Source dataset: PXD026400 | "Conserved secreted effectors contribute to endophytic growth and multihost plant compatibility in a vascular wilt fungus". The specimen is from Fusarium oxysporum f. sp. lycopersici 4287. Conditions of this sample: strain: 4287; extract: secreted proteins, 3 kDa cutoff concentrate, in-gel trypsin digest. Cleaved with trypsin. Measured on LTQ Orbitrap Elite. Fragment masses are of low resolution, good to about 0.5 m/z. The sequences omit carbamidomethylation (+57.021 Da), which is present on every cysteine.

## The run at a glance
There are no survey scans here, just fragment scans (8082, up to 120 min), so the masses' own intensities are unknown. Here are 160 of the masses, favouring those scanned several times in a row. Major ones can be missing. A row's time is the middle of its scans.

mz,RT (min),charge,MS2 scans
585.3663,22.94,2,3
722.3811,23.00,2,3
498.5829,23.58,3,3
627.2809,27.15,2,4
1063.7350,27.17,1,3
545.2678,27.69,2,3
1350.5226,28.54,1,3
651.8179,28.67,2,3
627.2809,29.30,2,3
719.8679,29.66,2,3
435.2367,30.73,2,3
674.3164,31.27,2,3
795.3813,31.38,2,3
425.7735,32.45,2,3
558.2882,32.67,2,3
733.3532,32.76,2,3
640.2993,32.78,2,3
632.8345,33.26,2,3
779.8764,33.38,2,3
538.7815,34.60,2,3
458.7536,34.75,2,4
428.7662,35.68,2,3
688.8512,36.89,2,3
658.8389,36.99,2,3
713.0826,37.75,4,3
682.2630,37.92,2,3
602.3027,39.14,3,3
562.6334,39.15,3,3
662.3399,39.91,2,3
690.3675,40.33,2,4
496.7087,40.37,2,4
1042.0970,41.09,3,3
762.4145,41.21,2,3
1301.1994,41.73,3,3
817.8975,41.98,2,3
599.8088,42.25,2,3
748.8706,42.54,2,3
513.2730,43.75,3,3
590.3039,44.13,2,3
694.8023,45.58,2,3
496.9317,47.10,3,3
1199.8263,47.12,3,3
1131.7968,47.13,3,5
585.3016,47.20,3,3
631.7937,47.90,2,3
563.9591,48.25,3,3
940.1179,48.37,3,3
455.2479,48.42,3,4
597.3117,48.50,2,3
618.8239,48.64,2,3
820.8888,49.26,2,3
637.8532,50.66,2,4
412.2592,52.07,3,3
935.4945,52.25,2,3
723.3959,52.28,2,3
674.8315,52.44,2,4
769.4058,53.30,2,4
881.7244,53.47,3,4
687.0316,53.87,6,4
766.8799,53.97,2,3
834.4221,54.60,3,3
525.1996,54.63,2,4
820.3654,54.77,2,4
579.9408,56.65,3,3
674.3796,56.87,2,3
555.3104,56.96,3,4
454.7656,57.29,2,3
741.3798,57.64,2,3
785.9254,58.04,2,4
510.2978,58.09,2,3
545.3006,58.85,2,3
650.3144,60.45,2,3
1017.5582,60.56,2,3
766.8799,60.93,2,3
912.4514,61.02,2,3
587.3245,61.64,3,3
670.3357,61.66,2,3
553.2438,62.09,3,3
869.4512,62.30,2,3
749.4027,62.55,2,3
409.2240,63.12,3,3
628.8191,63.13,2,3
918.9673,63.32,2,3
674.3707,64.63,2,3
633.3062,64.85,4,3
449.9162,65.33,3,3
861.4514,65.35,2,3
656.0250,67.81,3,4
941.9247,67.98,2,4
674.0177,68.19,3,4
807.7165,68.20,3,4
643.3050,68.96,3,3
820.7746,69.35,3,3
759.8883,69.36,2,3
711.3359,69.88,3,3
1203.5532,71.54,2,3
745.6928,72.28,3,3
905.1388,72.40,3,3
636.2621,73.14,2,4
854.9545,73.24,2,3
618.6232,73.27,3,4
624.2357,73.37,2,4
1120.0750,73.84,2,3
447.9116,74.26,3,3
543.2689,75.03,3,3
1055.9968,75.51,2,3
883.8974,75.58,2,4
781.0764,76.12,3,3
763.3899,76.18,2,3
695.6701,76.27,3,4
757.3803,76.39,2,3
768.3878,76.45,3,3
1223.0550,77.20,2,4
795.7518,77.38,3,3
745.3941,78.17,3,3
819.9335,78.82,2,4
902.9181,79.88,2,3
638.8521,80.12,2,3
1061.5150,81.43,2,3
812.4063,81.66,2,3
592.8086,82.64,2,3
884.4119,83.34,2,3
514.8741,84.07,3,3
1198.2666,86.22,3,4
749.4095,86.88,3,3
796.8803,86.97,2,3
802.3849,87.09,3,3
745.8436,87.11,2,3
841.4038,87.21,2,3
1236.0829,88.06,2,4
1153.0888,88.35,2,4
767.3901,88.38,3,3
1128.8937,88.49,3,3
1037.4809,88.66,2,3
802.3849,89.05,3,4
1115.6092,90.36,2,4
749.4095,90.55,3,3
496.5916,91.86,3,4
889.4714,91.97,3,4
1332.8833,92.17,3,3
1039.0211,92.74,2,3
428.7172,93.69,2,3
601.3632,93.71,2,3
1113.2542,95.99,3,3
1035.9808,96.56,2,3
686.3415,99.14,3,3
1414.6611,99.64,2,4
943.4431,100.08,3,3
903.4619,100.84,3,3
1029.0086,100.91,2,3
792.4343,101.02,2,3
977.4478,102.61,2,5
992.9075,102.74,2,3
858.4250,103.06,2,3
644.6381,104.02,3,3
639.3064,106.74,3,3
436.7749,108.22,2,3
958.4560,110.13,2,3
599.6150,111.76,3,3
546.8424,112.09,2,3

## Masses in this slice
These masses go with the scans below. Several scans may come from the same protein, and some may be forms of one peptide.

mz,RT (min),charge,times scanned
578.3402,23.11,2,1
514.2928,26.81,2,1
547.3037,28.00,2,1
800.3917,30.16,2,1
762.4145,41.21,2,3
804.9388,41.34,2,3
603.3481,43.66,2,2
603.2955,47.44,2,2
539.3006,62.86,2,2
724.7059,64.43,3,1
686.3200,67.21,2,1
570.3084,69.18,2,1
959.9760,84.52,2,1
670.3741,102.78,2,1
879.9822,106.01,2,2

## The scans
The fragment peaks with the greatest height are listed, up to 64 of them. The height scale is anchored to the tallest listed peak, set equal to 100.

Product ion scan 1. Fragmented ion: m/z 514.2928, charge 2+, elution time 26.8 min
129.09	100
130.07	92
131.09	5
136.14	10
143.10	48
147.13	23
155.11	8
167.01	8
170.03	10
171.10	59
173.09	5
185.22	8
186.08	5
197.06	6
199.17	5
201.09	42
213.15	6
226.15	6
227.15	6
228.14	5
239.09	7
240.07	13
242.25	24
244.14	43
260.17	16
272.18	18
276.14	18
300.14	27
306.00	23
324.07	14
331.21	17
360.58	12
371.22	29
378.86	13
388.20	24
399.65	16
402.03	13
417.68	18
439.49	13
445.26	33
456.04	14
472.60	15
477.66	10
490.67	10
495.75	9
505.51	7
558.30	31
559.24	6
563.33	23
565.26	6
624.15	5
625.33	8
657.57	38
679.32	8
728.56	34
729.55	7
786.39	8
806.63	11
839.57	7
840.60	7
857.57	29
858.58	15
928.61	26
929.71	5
Top hit: VAEAVINSPK
How sure: confident
Also possible: none close
Protein: Related to non-hemolytic phospholipase C (FRV6_15685, A0A2H3TSI0)
Fragment assignments:
- 147.13: y1 +K
- 244.14: y2 +P
- 331.21: y3 +S
- 445.26: y4 +N
- 558.30: y5 +I
- 657.57: y6 +V
- 728.56: y7 +A
- 857.57: y8 +E
- 928.61: y9 +A
- 171.10: b2 +VA
- 300.14: b3 +E
- 371.22: b4 +A
- 129.09: y1-H2O
- 226.15: y2-H2O
- 227.15: y2-NH3
- 839.57: y8-H2O
- 840.60: y8-NH3
- 565.26: b6-H2O
- 679.32: b7-H2O
- 143.10: a2
- 272.18: a3
- 505.51: precursor-H2O²⁺
- 559.24: y5+i
- 729.55: y7+i
- 858.58: y8+i
- 929.71: y9+i

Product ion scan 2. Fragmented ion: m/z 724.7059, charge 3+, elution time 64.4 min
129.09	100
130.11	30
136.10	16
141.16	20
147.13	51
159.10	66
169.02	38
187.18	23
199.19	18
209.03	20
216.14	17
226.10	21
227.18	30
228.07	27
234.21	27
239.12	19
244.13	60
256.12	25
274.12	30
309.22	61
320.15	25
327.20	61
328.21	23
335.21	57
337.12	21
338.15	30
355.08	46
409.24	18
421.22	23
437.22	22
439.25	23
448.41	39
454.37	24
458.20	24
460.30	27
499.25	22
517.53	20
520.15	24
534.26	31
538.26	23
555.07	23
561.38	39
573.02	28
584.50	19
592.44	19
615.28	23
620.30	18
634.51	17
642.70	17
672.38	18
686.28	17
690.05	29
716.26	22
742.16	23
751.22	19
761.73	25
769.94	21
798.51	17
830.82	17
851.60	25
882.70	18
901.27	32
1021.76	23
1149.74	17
Top hit: EGSVVEAHTLEGSDSLLITSK
How sure: confident
Also possible: none close
Protein: Dipeptidyl-peptidase V (FOXG_00292, A0A0J9WFY3)
Fragment assignments:
- 147.13: y1 +K
- 234.21: y2 +S
- 335.21: y3 +T
- 448.41: y4 +I
- 561.38: y5 +L
- 1149.74: y11
- 751.22: y14²⁺ +HTL
- 187.18: b2 +EG
- 274.12: b3 +S
- 672.38: b7
- 129.09: y1-H2O
- 216.14: y2-H2O
- 169.02: b2-H2O
- 256.12: b3-H2O
- 355.08: b4-H2O
- 159.10: a2

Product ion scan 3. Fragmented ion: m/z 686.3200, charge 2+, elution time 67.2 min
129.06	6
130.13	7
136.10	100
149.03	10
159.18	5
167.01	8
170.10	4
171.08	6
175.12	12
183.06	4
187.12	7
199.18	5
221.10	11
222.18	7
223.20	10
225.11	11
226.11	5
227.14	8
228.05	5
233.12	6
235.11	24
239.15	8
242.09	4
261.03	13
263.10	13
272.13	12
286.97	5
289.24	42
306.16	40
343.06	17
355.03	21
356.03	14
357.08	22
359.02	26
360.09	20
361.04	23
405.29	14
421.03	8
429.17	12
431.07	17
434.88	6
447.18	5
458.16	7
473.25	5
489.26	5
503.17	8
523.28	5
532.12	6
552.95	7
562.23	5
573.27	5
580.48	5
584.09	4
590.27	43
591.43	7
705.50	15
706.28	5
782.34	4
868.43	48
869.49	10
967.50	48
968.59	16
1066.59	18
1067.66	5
Top hit: AAYVVYDWDNR
How sure: confident
Also possible: none close
Protein: Peptidase A1 domain-containing protein (FOXG_11705, A0A0J9VLC4)
Fragment assignments:
- 175.12: y1 +R
- 289.24: y2 +N
- 590.27: y4 +WD
- 705.50: y5 +D
- 868.43: y6 +Y
- 434.88: y6²⁺
- 967.50: y7 +V
- 1066.59: y8 +V
- 306.16: b3 +AAY
- 405.29: b4 +V
- 782.34: b7 +VYD
- 272.13: y2-NH3
- 573.27: y4-NH3
- 136.10: Imm-Y
- 159.18: Imm-W
- 591.43: y4+i
- 869.49: y6+i
- 1067.66: y8+i

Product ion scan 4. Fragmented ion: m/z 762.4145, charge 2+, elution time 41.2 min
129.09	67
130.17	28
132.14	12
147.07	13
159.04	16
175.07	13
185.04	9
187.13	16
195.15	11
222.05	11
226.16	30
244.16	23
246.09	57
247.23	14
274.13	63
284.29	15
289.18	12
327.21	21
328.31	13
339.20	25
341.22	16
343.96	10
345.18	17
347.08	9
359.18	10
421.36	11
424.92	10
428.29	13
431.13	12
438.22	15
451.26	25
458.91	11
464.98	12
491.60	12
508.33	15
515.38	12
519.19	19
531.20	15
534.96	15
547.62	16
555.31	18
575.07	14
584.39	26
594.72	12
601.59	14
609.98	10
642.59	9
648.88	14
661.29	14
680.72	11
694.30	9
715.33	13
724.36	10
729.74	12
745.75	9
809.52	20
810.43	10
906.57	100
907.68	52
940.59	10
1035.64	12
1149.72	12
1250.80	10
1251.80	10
Top hit: SWTDKPPQPQIVK
How sure: confident
Also possible: none close
Protein: Dipeptidyl-peptidase V (FOXG_00292, A0A0J9WFY3)
Fragment assignments:
- 147.07: y1 +K
- 359.18: y3 +IV
- 584.39: y5 +PQ
- 809.52: y7 +PQ
- 906.57: y8 +P
- 1149.72: y10 +DK
- 1250.80: y11 +T
- 274.13: b2 +SW
- 715.33: b6
- 940.59: b8 +PQ
- 129.09: y1-H2O
- 341.22: y3-H2O
- 246.09: a2
- 159.04: Imm-W
- 810.43: y7+i
- 907.68: y8+i
- 1251.80: y11+i

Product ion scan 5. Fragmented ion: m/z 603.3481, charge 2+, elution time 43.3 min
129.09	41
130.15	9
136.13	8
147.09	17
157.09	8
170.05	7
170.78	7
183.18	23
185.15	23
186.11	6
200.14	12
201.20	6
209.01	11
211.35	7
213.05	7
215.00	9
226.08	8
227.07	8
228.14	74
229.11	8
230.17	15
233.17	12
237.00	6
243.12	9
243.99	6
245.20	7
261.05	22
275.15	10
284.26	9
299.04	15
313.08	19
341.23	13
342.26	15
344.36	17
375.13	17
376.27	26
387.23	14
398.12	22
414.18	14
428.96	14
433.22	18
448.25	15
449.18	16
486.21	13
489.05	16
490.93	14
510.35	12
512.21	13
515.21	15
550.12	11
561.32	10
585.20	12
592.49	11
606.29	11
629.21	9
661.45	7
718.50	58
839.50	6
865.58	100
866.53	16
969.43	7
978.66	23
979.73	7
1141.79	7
Top hit: GAVIFGGLDTKK
How sure: confident
Also possible: none close
Protein: Peptidase A1 domain-containing protein (FOXG_11705, A0A0J9VLC4)
Fragment assignments:
- 147.09: y1 +K
- 275.15: y2 +K
- 376.27: y3 +T
- 661.45: y6 +GLD
- 718.50: y7 +G
- 865.58: y8 +F
- 433.22: y8²⁺
- 978.66: y9 +I
- 129.09: b2 +GA
- 228.14: b3 +V
- 341.23: b4 +I
- 200.14: a3
- 866.53: y8+i
- 979.73: y9+i

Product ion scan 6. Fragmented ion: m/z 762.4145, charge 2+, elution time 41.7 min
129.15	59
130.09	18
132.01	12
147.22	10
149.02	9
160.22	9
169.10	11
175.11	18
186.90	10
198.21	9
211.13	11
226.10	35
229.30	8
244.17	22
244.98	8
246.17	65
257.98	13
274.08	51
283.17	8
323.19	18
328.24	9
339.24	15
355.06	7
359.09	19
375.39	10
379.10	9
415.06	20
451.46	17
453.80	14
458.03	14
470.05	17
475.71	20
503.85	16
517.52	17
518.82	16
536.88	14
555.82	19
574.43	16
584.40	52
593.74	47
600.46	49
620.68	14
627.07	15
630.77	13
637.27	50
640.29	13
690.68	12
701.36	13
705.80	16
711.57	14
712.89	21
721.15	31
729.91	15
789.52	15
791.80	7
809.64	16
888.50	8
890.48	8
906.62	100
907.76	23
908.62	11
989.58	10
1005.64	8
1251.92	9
The same precursor as scan 4. Shared peaks include that scan's b2, y1, y3, y5, y7 and y8.
Top hit: SWTDKPPQPQIVK
How sure: confident
Also possible: none close
Protein: Dipeptidyl-peptidase V (FOXG_00292, A0A0J9WFY3)
Fragment assignments:
- 147.22: y1 +K
- 359.09: y3 +IV
- 584.40: y5 +PQ
- 809.64: y7 +PQ
- 906.62: y8 +P
- 453.80: y8²⁺
- 274.08: b2 +SW
- 375.39: b3 +T
- 129.15: y1-H2O
- 229.30: y2-NH3
- 600.46: b5-H2O
- 246.17: y2 or a2
- 907.76: y8+i

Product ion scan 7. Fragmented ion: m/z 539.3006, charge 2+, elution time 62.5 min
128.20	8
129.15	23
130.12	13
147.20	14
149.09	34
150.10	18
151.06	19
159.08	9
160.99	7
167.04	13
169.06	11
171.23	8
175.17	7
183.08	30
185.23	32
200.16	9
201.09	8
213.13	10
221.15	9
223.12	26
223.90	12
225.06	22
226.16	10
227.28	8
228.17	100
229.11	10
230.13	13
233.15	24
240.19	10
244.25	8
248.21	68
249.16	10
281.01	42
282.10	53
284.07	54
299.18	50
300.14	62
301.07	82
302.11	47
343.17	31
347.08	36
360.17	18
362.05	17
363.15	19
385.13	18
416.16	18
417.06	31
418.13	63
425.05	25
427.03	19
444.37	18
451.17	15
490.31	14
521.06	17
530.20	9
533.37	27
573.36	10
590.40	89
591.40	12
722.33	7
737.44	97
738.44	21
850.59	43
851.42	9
Relative to scan 5, the neutral mass is about 128.10 Da lighter. Shared peaks include that scan's b2, b3 and y1. Moved by the same mass: scan 5's y3 to 248.21 (y2 here), y6 to 533.37 (y5 here), y7 to 590.40 (y6 here), y8 to 737.44 (y7 here), y9 to 850.59 (y8 here).
Top hit: GAVIFGGLDTK
How sure: confident
Also possible: none close
Protein: Peptidase A1 domain-containing protein (FOXG_11705, A0A0J9VLC4)
Fragment assignments:
- 147.20: y1 +K
- 248.21: y2 +T
- 363.15: y3 +D
- 533.37: y5 +GL
- 590.40: y6 +G
- 737.44: y7 +F
- 850.59: y8 +I
- 129.15: b2 +GA
- 228.17: b3 +V
- 573.36: y6-NH3
- 200.16: a3
- 591.40: y6+i
- 738.44: y7+i
- 851.42: y8+i

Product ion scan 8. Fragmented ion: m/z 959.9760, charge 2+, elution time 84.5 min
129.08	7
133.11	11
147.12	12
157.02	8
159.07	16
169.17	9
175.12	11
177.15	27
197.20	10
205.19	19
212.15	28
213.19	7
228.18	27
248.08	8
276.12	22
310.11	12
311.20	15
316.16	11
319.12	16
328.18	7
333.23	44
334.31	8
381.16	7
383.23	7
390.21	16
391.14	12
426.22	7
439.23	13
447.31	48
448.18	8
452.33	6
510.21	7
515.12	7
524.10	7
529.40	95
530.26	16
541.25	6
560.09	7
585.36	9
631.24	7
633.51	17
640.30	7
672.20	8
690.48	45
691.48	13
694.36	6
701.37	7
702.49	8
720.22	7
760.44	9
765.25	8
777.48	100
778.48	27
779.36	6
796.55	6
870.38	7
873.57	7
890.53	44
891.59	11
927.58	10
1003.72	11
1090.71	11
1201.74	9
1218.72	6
Top hit: GFADPNVQYNNGIPVWK
How sure: confident
Also possible: none close
Protein: Related to non-hemolytic phospholipase C (FRV6_15685, A0A2H3TSI0)
Fragment assignments:
- 147.12: y1 +K
- 333.23: y2 +W
- 529.40: y4 +PV
- 927.58: y8
- 1090.71: y9 +Y
- 1218.72: y10 +Q
- 765.25: y13²⁺ +PNV
- 205.19: b2 +GF
- 276.12: b3 +A
- 701.37: b7
- 129.08: y1-H2O
- 316.16: y2-NH3
- 796.55: y7-NH3
- 585.36: b6-NH3
- 177.15: a2
- 248.08: a3
- 159.07: Imm-W
- 530.26: y4+i

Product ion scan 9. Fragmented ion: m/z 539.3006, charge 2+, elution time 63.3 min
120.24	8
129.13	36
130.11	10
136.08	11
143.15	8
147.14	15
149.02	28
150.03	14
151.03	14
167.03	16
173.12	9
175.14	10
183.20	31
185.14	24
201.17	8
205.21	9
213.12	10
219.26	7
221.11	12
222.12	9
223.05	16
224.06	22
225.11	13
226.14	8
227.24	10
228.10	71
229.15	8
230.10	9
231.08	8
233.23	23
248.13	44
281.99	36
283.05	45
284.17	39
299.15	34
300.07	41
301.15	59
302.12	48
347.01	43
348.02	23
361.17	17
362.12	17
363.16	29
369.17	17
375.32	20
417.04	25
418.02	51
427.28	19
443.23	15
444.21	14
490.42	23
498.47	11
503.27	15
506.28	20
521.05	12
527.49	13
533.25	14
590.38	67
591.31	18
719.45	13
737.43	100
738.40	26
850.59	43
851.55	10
The same precursor as scan 7. The peaks in common include that scan's b3, y1, y2, y3, y5, y6, y7 and y8.
Top hit: GAVIFGGLDTK
How sure: confident
Also possible: none close
Protein: Peptidase A1 domain-containing protein (FOXG_11705, A0A0J9VLC4)
Fragment assignments:
- 147.14: y1 +K
- 248.13: y2 +T
- 363.16: y3 +D
- 533.25: y5 +GL
- 590.38: y6 +G
- 737.43: y7 +F
- 850.59: y8 +I
- 129.13: b2 +GA
- 228.10: b3 +V
- 719.45: y7-H2O
- 120.24: Imm-F
- 591.31: y6+i
- 738.40: y7+i
- 851.55: y8+i

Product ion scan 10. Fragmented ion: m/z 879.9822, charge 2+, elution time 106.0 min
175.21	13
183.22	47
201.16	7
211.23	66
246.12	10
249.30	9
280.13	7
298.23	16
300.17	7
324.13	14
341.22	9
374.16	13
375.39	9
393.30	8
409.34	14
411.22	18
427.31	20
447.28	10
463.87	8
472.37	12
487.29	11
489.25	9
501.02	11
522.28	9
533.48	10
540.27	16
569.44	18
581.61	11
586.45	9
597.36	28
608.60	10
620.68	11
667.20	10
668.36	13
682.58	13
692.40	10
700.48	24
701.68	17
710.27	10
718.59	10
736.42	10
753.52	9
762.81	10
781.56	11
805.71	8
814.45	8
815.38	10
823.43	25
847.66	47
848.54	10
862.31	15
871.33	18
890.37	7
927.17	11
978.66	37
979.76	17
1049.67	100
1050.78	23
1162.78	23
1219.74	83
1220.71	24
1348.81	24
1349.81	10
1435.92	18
Top hit: LPISEGLAMFNVLQAR
How sure: confident
Also possible: none close
Protein: Dipeptidyl-peptidase V (FOXG_00292, A0A0J9WFY3)
Fragment assignments:
- 175.21: y1 +R
- 246.12: y2 +A
- 374.16: y3 +Q
- 487.29: y4 +L
- 586.45: y5 +V
- 700.48: y6 +N
- 847.66: y7 +F
- 978.66: y8 +M
- 1049.67: y9 +A
- 1162.78: y10 +L
- 1219.74: y11 +G
- 1348.81: y12 +E
- 1435.92: y13 +S
- 718.59: y13²⁺
- 823.43: y15²⁺ +PI
- 211.23: b2 +LP
- 324.13: b3 +I
- 411.22: b4 +S
- 540.27: b5 +E
- 597.36: b6 +G
- 781.56: b8 +LA
- 814.45: y15-H2O²⁺
- 393.30: b4-H2O
- 522.28: b5-H2O
- 692.40: b7-H2O
- 183.22: a2
- 569.44: a6 or y5-NH3
- 682.58: a7 or y6-H2O
- 871.33: precursor-H2O²⁺
- 848.54: y7+i
- 979.76: y8+i
- 1050.78: y9+i
- 1220.71: y11+i
- 1349.81: y12+i

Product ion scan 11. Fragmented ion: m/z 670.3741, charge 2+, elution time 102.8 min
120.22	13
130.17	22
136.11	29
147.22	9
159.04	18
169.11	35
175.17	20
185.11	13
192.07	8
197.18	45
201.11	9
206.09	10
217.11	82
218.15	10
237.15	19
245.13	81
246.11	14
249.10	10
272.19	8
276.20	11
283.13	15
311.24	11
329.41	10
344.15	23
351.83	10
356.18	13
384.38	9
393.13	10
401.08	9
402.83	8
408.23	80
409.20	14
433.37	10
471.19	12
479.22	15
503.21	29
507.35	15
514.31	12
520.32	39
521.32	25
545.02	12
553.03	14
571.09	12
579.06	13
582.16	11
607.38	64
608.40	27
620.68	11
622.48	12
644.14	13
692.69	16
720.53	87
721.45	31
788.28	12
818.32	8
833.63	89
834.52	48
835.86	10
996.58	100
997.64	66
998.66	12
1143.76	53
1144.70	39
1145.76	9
Top hit: VPFYIISPFTR
How sure: confident
Also possible: none close
Protein: Related to non-hemolytic phospholipase C (FRV6_15685, A0A2H3TSI0)
Fragment assignments:
- 175.17: y1 +R
- 276.20: y2 +T
- 520.32: y4 +PF
- 607.38: y5 +S
- 720.53: y6 +I
- 833.63: y7 +I
- 996.58: y8 +Y
- 1143.76: y9 +F
- 197.18: b2 +VP
- 344.15: b3 +F
- 507.35: b4 +Y
- 169.11: a2
- 479.22: a4
- 120.22: Imm-F
- 136.11: Imm-Y
- 608.40: y5+i
- 721.45: y6+i
- 834.52: y7+i
- 997.64: y8+i
- 1144.70: y9+i

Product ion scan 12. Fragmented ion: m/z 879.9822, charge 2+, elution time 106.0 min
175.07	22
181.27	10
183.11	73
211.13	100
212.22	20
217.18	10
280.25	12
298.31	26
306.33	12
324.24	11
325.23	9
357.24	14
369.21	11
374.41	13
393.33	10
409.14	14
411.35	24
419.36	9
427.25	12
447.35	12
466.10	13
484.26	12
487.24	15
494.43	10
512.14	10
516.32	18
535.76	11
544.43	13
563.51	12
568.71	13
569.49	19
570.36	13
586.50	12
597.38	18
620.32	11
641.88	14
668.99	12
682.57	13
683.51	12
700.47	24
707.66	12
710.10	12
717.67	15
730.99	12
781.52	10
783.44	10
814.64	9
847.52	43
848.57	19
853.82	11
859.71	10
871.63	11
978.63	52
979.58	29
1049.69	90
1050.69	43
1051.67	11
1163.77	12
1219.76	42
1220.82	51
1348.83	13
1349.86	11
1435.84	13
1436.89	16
Same precursor as scan 10 and at about the same time. The peaks in common include scan 10's y5, y6, y7, y8, y9, y11, y12 and y13.
Top hit: LPISEGLAMFNVLQAR
How sure: confident
Also possible: none close
Protein: Dipeptidyl-peptidase V (FOXG_00292, A0A0J9WFY3)
Fragment assignments:
- 175.07: y1 +R
- 374.41: y3 +QA
- 487.24: y4 +L
- 586.50: y5 +V
- 700.47: y6 +N
- 847.52: y7 +F
- 978.63: y8 +M
- 1049.69: y9 +A
- 1219.76: y11 +GL
- 1348.83: y12 +E
- 1435.84: y13 +S
- 211.13: b2 +LP
- 324.24: b3 +I
- 411.35: b4 +S
- 597.38: b6 +EG
- 781.52: b8 +LA
- 357.24: y3-NH3
- 306.33: b3-H2O
- 393.33: b4-H2O
- 183.11: a2
- 569.49: y5-NH3 or a6
- 682.57: a7 or y6-H2O
- 848.57: y7+i
- 979.58: y8+i
- 1050.69: y9+i
- 1349.86: y12+i

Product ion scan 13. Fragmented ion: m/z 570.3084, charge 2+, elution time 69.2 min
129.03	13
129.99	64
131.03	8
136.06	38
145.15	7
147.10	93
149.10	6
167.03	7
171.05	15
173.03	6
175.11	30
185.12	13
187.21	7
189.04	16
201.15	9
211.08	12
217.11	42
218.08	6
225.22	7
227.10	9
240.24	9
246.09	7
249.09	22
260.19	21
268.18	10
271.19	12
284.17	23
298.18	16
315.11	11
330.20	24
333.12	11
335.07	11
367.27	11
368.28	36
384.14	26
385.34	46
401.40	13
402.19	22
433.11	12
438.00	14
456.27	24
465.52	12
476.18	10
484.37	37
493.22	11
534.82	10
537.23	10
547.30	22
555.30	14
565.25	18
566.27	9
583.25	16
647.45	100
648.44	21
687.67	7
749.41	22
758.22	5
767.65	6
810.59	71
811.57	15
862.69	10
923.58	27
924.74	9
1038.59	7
Top hit: TDLYYVPIR
How sure: confident
Also possible: none close
Protein: Dipeptidyl-peptidase V (FOXG_00292, A0A0J9WFY3)
Fragment assignments:
- 175.11: y1 +R
- 385.34: y3 +PI
- 484.37: y4 +V
- 647.45: y5 +Y
- 810.59: y6 +Y
- 923.58: y7 +L
- 1038.59: y8 +D
- 217.11: b2 +TD
- 330.20: b3 +L
- 493.22: b4 +Y
- 271.19: y2-NH3
- 367.27: y3-H2O
- 368.28: y3-NH3
- 189.04: a2
- 136.06: Imm-Y
- 648.44: y5+i
- 811.57: y6+i
- 924.74: y7+i

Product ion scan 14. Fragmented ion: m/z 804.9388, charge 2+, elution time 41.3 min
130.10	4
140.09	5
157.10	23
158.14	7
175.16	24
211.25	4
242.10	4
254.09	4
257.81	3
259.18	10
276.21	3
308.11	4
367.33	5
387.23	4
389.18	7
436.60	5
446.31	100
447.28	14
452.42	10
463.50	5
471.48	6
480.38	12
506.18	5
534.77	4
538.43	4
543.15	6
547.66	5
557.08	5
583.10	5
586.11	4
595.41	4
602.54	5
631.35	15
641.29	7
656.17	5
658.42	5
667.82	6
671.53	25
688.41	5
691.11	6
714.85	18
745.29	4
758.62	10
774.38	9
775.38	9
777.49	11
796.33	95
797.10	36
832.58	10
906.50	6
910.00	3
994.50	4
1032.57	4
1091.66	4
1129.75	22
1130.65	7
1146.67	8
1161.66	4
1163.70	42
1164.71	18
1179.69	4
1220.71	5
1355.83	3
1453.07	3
Top hit: RPIIPAESSPDGLTR
How sure: confident
Also possible: none close
Protein: Peptidase A1 domain-containing protein (FOXG_11705, A0A0J9VLC4)
Fragment assignments:
- 175.16: y1 +R
- 276.21: y2 +T
- 446.31: y4 +GL
- 658.42: y6 +PD
- 745.29: y7 +S
- 832.58: y8 +S
- 1032.57: y10 +AE
- 1129.75: y11 +P
- 1355.83: y13 +II
- 254.09: b2 +RP
- 367.33: b3 +I
- 480.38: b4 +I
- 777.49: b7 +PAE
- 1163.70: b11
- 1220.71: b12 +G
- 157.10: y1-H2O
- 259.18: y2-NH3
- 641.29: y6-NH3
- 631.35: b6-NH3
- 1146.67: b11-NH3
- 452.42: a4
- 796.33: precursor-H2O²⁺
- 447.28: y4+i
- 1130.65: y11+i
- 1164.71: b11+i

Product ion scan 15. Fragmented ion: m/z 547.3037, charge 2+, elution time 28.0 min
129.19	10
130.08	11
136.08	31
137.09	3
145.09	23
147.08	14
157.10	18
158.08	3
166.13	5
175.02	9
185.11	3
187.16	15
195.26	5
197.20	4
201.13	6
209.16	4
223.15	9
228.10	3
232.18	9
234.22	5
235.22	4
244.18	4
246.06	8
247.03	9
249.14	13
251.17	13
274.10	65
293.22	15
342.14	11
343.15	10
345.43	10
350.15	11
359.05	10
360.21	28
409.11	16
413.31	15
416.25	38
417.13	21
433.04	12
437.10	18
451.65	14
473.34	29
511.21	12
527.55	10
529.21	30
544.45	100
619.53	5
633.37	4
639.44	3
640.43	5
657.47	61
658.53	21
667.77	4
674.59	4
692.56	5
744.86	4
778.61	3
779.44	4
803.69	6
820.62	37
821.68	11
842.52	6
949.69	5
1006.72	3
Top hit: SGEYLAIGRK
How sure: confident
Also possible: none close
Protein: Related to non-hemolytic phospholipase C (FRV6_15685, A0A2H3TSI0)
Fragment assignments:
- 147.08: y1 +K
- 360.21: y3 +GR
- 473.34: y4 +I
- 544.45: y5 +A
- 657.47: y6 +L
- 820.62: y7 +Y
- 949.69: y8 +E
- 1006.72: y9 +G
- 145.09: b2 +SG
- 274.10: b3 +E
- 437.10: b4 +Y
- 129.19: y1-H2O
- 130.08: y1-NH3
- 342.14: y3-H2O
- 639.44: y6-H2O
- 640.43: y6-NH3
- 246.06: a3
- 409.11: a4
- 136.08: Imm-Y
- 658.53: y6+i
- 821.68: y7+i

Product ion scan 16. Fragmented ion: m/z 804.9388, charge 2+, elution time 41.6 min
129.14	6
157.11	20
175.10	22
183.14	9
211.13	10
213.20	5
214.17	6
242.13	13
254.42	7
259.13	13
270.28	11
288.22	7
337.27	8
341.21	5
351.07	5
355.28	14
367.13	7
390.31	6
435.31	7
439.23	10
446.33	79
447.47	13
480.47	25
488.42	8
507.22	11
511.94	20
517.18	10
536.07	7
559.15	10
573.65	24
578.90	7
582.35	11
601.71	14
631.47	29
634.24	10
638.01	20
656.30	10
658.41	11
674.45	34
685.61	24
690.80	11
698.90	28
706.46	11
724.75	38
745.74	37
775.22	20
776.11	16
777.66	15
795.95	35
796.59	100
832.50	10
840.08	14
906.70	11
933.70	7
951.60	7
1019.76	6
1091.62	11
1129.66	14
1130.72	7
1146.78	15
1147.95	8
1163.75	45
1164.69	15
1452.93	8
The same precursor as scan 14 and at about the same time. Shared peaks include that scan's b7, b11, y1, y4, y6, y7, y8 and y11.
Top hit: RPIIPAESSPDGLTR
How sure: confident
Also possible: none close
Protein: Peptidase A1 domain-containing protein (FOXG_11705, A0A0J9VLC4)
Fragment assignments:
- 175.10: y1 +R
- 446.33: y4 +GLT
- 658.41: y6 +PD
- 745.74: y7 +S
- 832.50: y8 +S
- 517.18: y10²⁺ +AE
- 1129.66: y11 +P
- 1452.93: y14 +PII
- 254.42: b2 +RP
- 367.13: b3 +I
- 480.47: b4 +I
- 777.66: b7 +PAE
- 951.60: b9 +SS
- 1163.75: b11 +PD
- 157.11: y1-H2O
- 631.47: b6-NH3
- 933.70: b9-H2O
- 1146.78: b11-NH3
- 129.14: a1
- 795.95: precursor-H2O²⁺
- 447.47: y4+i
- 1130.72: y11+i
- 1147.95: b11-NH3+i
- 1164.69: b11+i

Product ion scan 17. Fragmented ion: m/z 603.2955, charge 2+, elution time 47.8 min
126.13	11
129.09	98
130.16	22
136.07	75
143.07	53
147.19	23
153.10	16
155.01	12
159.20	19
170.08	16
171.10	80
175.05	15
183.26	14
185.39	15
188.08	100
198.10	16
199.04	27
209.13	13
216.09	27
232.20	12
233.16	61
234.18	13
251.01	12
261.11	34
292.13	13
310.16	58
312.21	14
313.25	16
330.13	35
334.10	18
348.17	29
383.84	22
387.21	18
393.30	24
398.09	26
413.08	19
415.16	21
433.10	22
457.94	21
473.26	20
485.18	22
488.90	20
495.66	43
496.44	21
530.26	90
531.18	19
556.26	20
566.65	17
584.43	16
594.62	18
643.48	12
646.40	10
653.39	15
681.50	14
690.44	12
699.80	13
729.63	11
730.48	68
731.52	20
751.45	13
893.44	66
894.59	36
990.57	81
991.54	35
Top hit: NTPYSIGYYK
How sure: confident
Also possible: none close
Protein: Related to non-hemolytic phospholipase C (FRV6_15685, A0A2H3TSI0)
Fragment assignments:
- 147.19: y1 +K
- 310.16: y2 +Y
- 473.26: y3 +Y
- 530.26: y4 +G
- 643.48: y5 +I
- 730.48: y6 +S
- 893.44: y7 +Y
- 990.57: y8 +P
- 495.66: y8²⁺
- 216.09: b2 +NT
- 313.25: b3 +P
- 129.09: y1-H2O
- 292.13: y2-H2O
- 198.10: b2-H2O
- 199.04: b2-NH3
- 188.08: a2
- 136.07: Imm-Y
- 531.18: y4+i
- 731.52: y6+i
- 894.59: y7+i
- 991.54: y8+i

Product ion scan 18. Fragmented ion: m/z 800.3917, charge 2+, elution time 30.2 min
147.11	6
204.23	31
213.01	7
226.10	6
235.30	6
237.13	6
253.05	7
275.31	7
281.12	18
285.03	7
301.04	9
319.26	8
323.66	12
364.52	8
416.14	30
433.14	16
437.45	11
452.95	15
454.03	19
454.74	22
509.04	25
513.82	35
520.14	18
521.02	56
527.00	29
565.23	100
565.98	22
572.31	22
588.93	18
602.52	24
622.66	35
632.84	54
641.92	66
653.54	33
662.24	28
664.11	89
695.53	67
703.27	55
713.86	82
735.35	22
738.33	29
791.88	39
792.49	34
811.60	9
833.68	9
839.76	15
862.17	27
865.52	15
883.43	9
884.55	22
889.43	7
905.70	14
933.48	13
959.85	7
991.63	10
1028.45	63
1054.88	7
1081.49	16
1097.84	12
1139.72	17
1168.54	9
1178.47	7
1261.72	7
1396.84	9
Top hit: LRGYSSAPTFSNDGK
How sure: confident
Also possible: none close
Protein: Dipeptidyl-peptidase V (FOXG_00292, A0A0J9WFY3)
Fragment assignments:
- 147.11: y1 +K
- 204.23: y2 +G
- 319.26: y3 +D
- 433.14: y4 +N
- 520.14: y5 +S
- 865.52: y8 +PTF
- 664.11: b6
- 735.35: b7 +A
- 933.48: b9 +PT
- 1396.84: b13
- 301.04: y3-H2O
- 416.14: y4-NH3
- 253.05: b2-NH3

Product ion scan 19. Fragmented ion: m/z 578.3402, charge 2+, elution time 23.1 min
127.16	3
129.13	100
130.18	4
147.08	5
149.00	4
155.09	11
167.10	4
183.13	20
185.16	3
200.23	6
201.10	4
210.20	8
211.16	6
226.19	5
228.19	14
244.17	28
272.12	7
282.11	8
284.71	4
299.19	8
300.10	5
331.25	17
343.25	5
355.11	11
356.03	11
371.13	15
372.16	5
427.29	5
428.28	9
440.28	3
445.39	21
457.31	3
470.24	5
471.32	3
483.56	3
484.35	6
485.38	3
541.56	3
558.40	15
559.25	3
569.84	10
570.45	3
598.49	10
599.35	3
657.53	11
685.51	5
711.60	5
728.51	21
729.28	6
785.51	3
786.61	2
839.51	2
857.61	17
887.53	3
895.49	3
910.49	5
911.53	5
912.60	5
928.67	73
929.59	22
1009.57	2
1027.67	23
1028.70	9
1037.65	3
Relative to scan 1, this peptide measures about 128.09 Da heavier. The peaks in common include that scan's y2, y3, y4, y5, y6, y7, y8 and y9. Shifted by that mass: scan 1's b2 to 299.19 (b3 here), b3 to 428.28 (b4 here).
Top hit: KVAEAVINSPK
How sure: confident
Also possible: none close
Protein: Related to non-hemolytic phospholipase C (FRV6_15685, A0A2H3TSI0)
Fragment assignments:
- 147.08: y1 +K
- 244.17: y2 +P
- 331.25: y3 +S
- 445.39: y4 +N
- 558.40: y5 +I
- 657.53: y6 +V
- 728.51: y7 +A
- 857.61: y8 +E
- 928.67: y9 +A
- 1027.67: y10 +V
- 228.19: b2 +KV
- 299.19: b3 +A
- 428.28: b4 +E
- 598.49: b6 +AV
- 129.13: y1-H2O
- 226.19: y2-H2O
- 427.29: y4-H2O
- 839.51: y8-H2O
- 910.49: y9-H2O
- 911.53: y9-NH3
- 210.20: b2-H2O
- 282.11: b3-NH3
- 895.49: b9-NH3
- 200.23: a2
- 559.25: y5+i
- 599.35: b6+i
- 929.59: y9+i
- 1028.70: y10+i

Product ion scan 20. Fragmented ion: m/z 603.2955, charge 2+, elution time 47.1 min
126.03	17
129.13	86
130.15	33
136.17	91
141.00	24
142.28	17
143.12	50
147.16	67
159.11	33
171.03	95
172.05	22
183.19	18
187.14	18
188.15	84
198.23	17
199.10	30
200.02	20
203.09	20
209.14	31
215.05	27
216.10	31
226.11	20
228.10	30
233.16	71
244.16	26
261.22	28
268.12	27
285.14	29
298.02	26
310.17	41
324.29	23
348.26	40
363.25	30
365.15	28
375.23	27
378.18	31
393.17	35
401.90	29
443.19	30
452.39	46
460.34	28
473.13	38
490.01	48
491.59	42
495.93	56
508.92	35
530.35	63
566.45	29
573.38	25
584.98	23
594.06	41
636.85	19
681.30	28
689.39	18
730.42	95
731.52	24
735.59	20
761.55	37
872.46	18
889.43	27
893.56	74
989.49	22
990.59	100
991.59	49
The same precursor as scan 17. The peaks in common include scan 17's y1, y2, y3, y4, y6, y7, y8 and y8²⁺.
Top hit: NTPYSIGYYK
How sure: confident
Also possible: none close
Protein: Related to non-hemolytic phospholipase C (FRV6_15685, A0A2H3TSI0)
Fragment assignments:
- 147.16: y1 +K
- 310.17: y2 +Y
- 473.13: y3 +Y
- 530.35: y4 +G
- 730.42: y6 +SI
- 893.56: y7 +Y
- 990.59: y8 +P
- 495.93: y8²⁺
- 216.10: b2 +NT
- 129.13: y1-H2O
- 198.23: b2-H2O
- 199.10: b2-NH3
- 188.15: a2
- 285.14: a3
- 594.06: precursor-H2O²⁺
- 136.17: Imm-Y
- 731.52: y6+i
- 991.59: y8+i

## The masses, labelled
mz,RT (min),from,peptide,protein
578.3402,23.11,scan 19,KVAEAVINSPK,Related to non-hemolytic phospholipase C (A0A2H3TSI0)
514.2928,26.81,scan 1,VAEAVINSPK,Related to non-hemolytic phospholipase C (A0A2H3TSI0)
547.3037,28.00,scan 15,SGEYLAIGRK,Related to non-hemolytic phospholipase C (A0A2H3TSI0)
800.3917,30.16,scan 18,LRGYSSAPTFSNDGK,Dipeptidyl-peptidase V (A0A0J9WFY3)
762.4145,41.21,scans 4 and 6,SWTDKPPQPQIVK,Dipeptidyl-peptidase V (A0A0J9WFY3)
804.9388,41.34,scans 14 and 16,RPIIPAESSPDGLTR,Peptidase A1 domain-containing protein (A0A0J9VLC4)
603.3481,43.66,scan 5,GAVIFGGLDTKK,Peptidase A1 domain-containing protein (A0A0J9VLC4)
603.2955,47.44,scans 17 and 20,NTPYSIGYYK,Related to non-hemolytic phospholipase C (A0A2H3TSI0)
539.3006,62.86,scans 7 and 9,GAVIFGGLDTK,Peptidase A1 domain-containing protein (A0A0J9VLC4)
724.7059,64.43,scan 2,EGSVVEAHTLEGSDSLLITSK,Dipeptidyl-peptidase V (A0A0J9WFY3)
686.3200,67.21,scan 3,AAYVVYDWDNR,Peptidase A1 domain-containing protein (A0A0J9VLC4)
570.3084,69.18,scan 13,TDLYYVPIR,Dipeptidyl-peptidase V (A0A0J9WFY3)
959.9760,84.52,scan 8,GFADPNVQYNNGIPVWK,Related to non-hemolytic phospholipase C (A0A2H3TSI0)
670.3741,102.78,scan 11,VPFYIISPFTR,Related to non-hemolytic phospholipase C (A0A2H3TSI0)
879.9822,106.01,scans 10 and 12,LPISEGLAMFNVLQAR,Dipeptidyl-peptidase V (A0A0J9WFY3)

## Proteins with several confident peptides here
- Scans 1, 8, 11, 15, 17, 19 and 20: 6 peptides of Related to non-hemolytic phospholipase C (FRV6_15685, A0A2H3TSI0). These scans cover residues 78-94, 153-162, 333-343, 395-405 and 619-628 of its 647 residues.
- Scans 2, 4, 6, 10, 12, 13 and 18: 5 peptides of Dipeptidyl-peptidase V (FOXG_00292, A0A0J9WFY3). These scans cover residues 241-262, 266-280, 372-392 and 633-648 of its 703 residues.
- Scans 3, 5, 7, 9, 14 and 16: 4 peptides of Peptidase A1 domain-containing protein (FOXG_11705, A0A0J9VLC4). These scans cover residues 205-216, 224-238 and 358-368 of its 743 residues.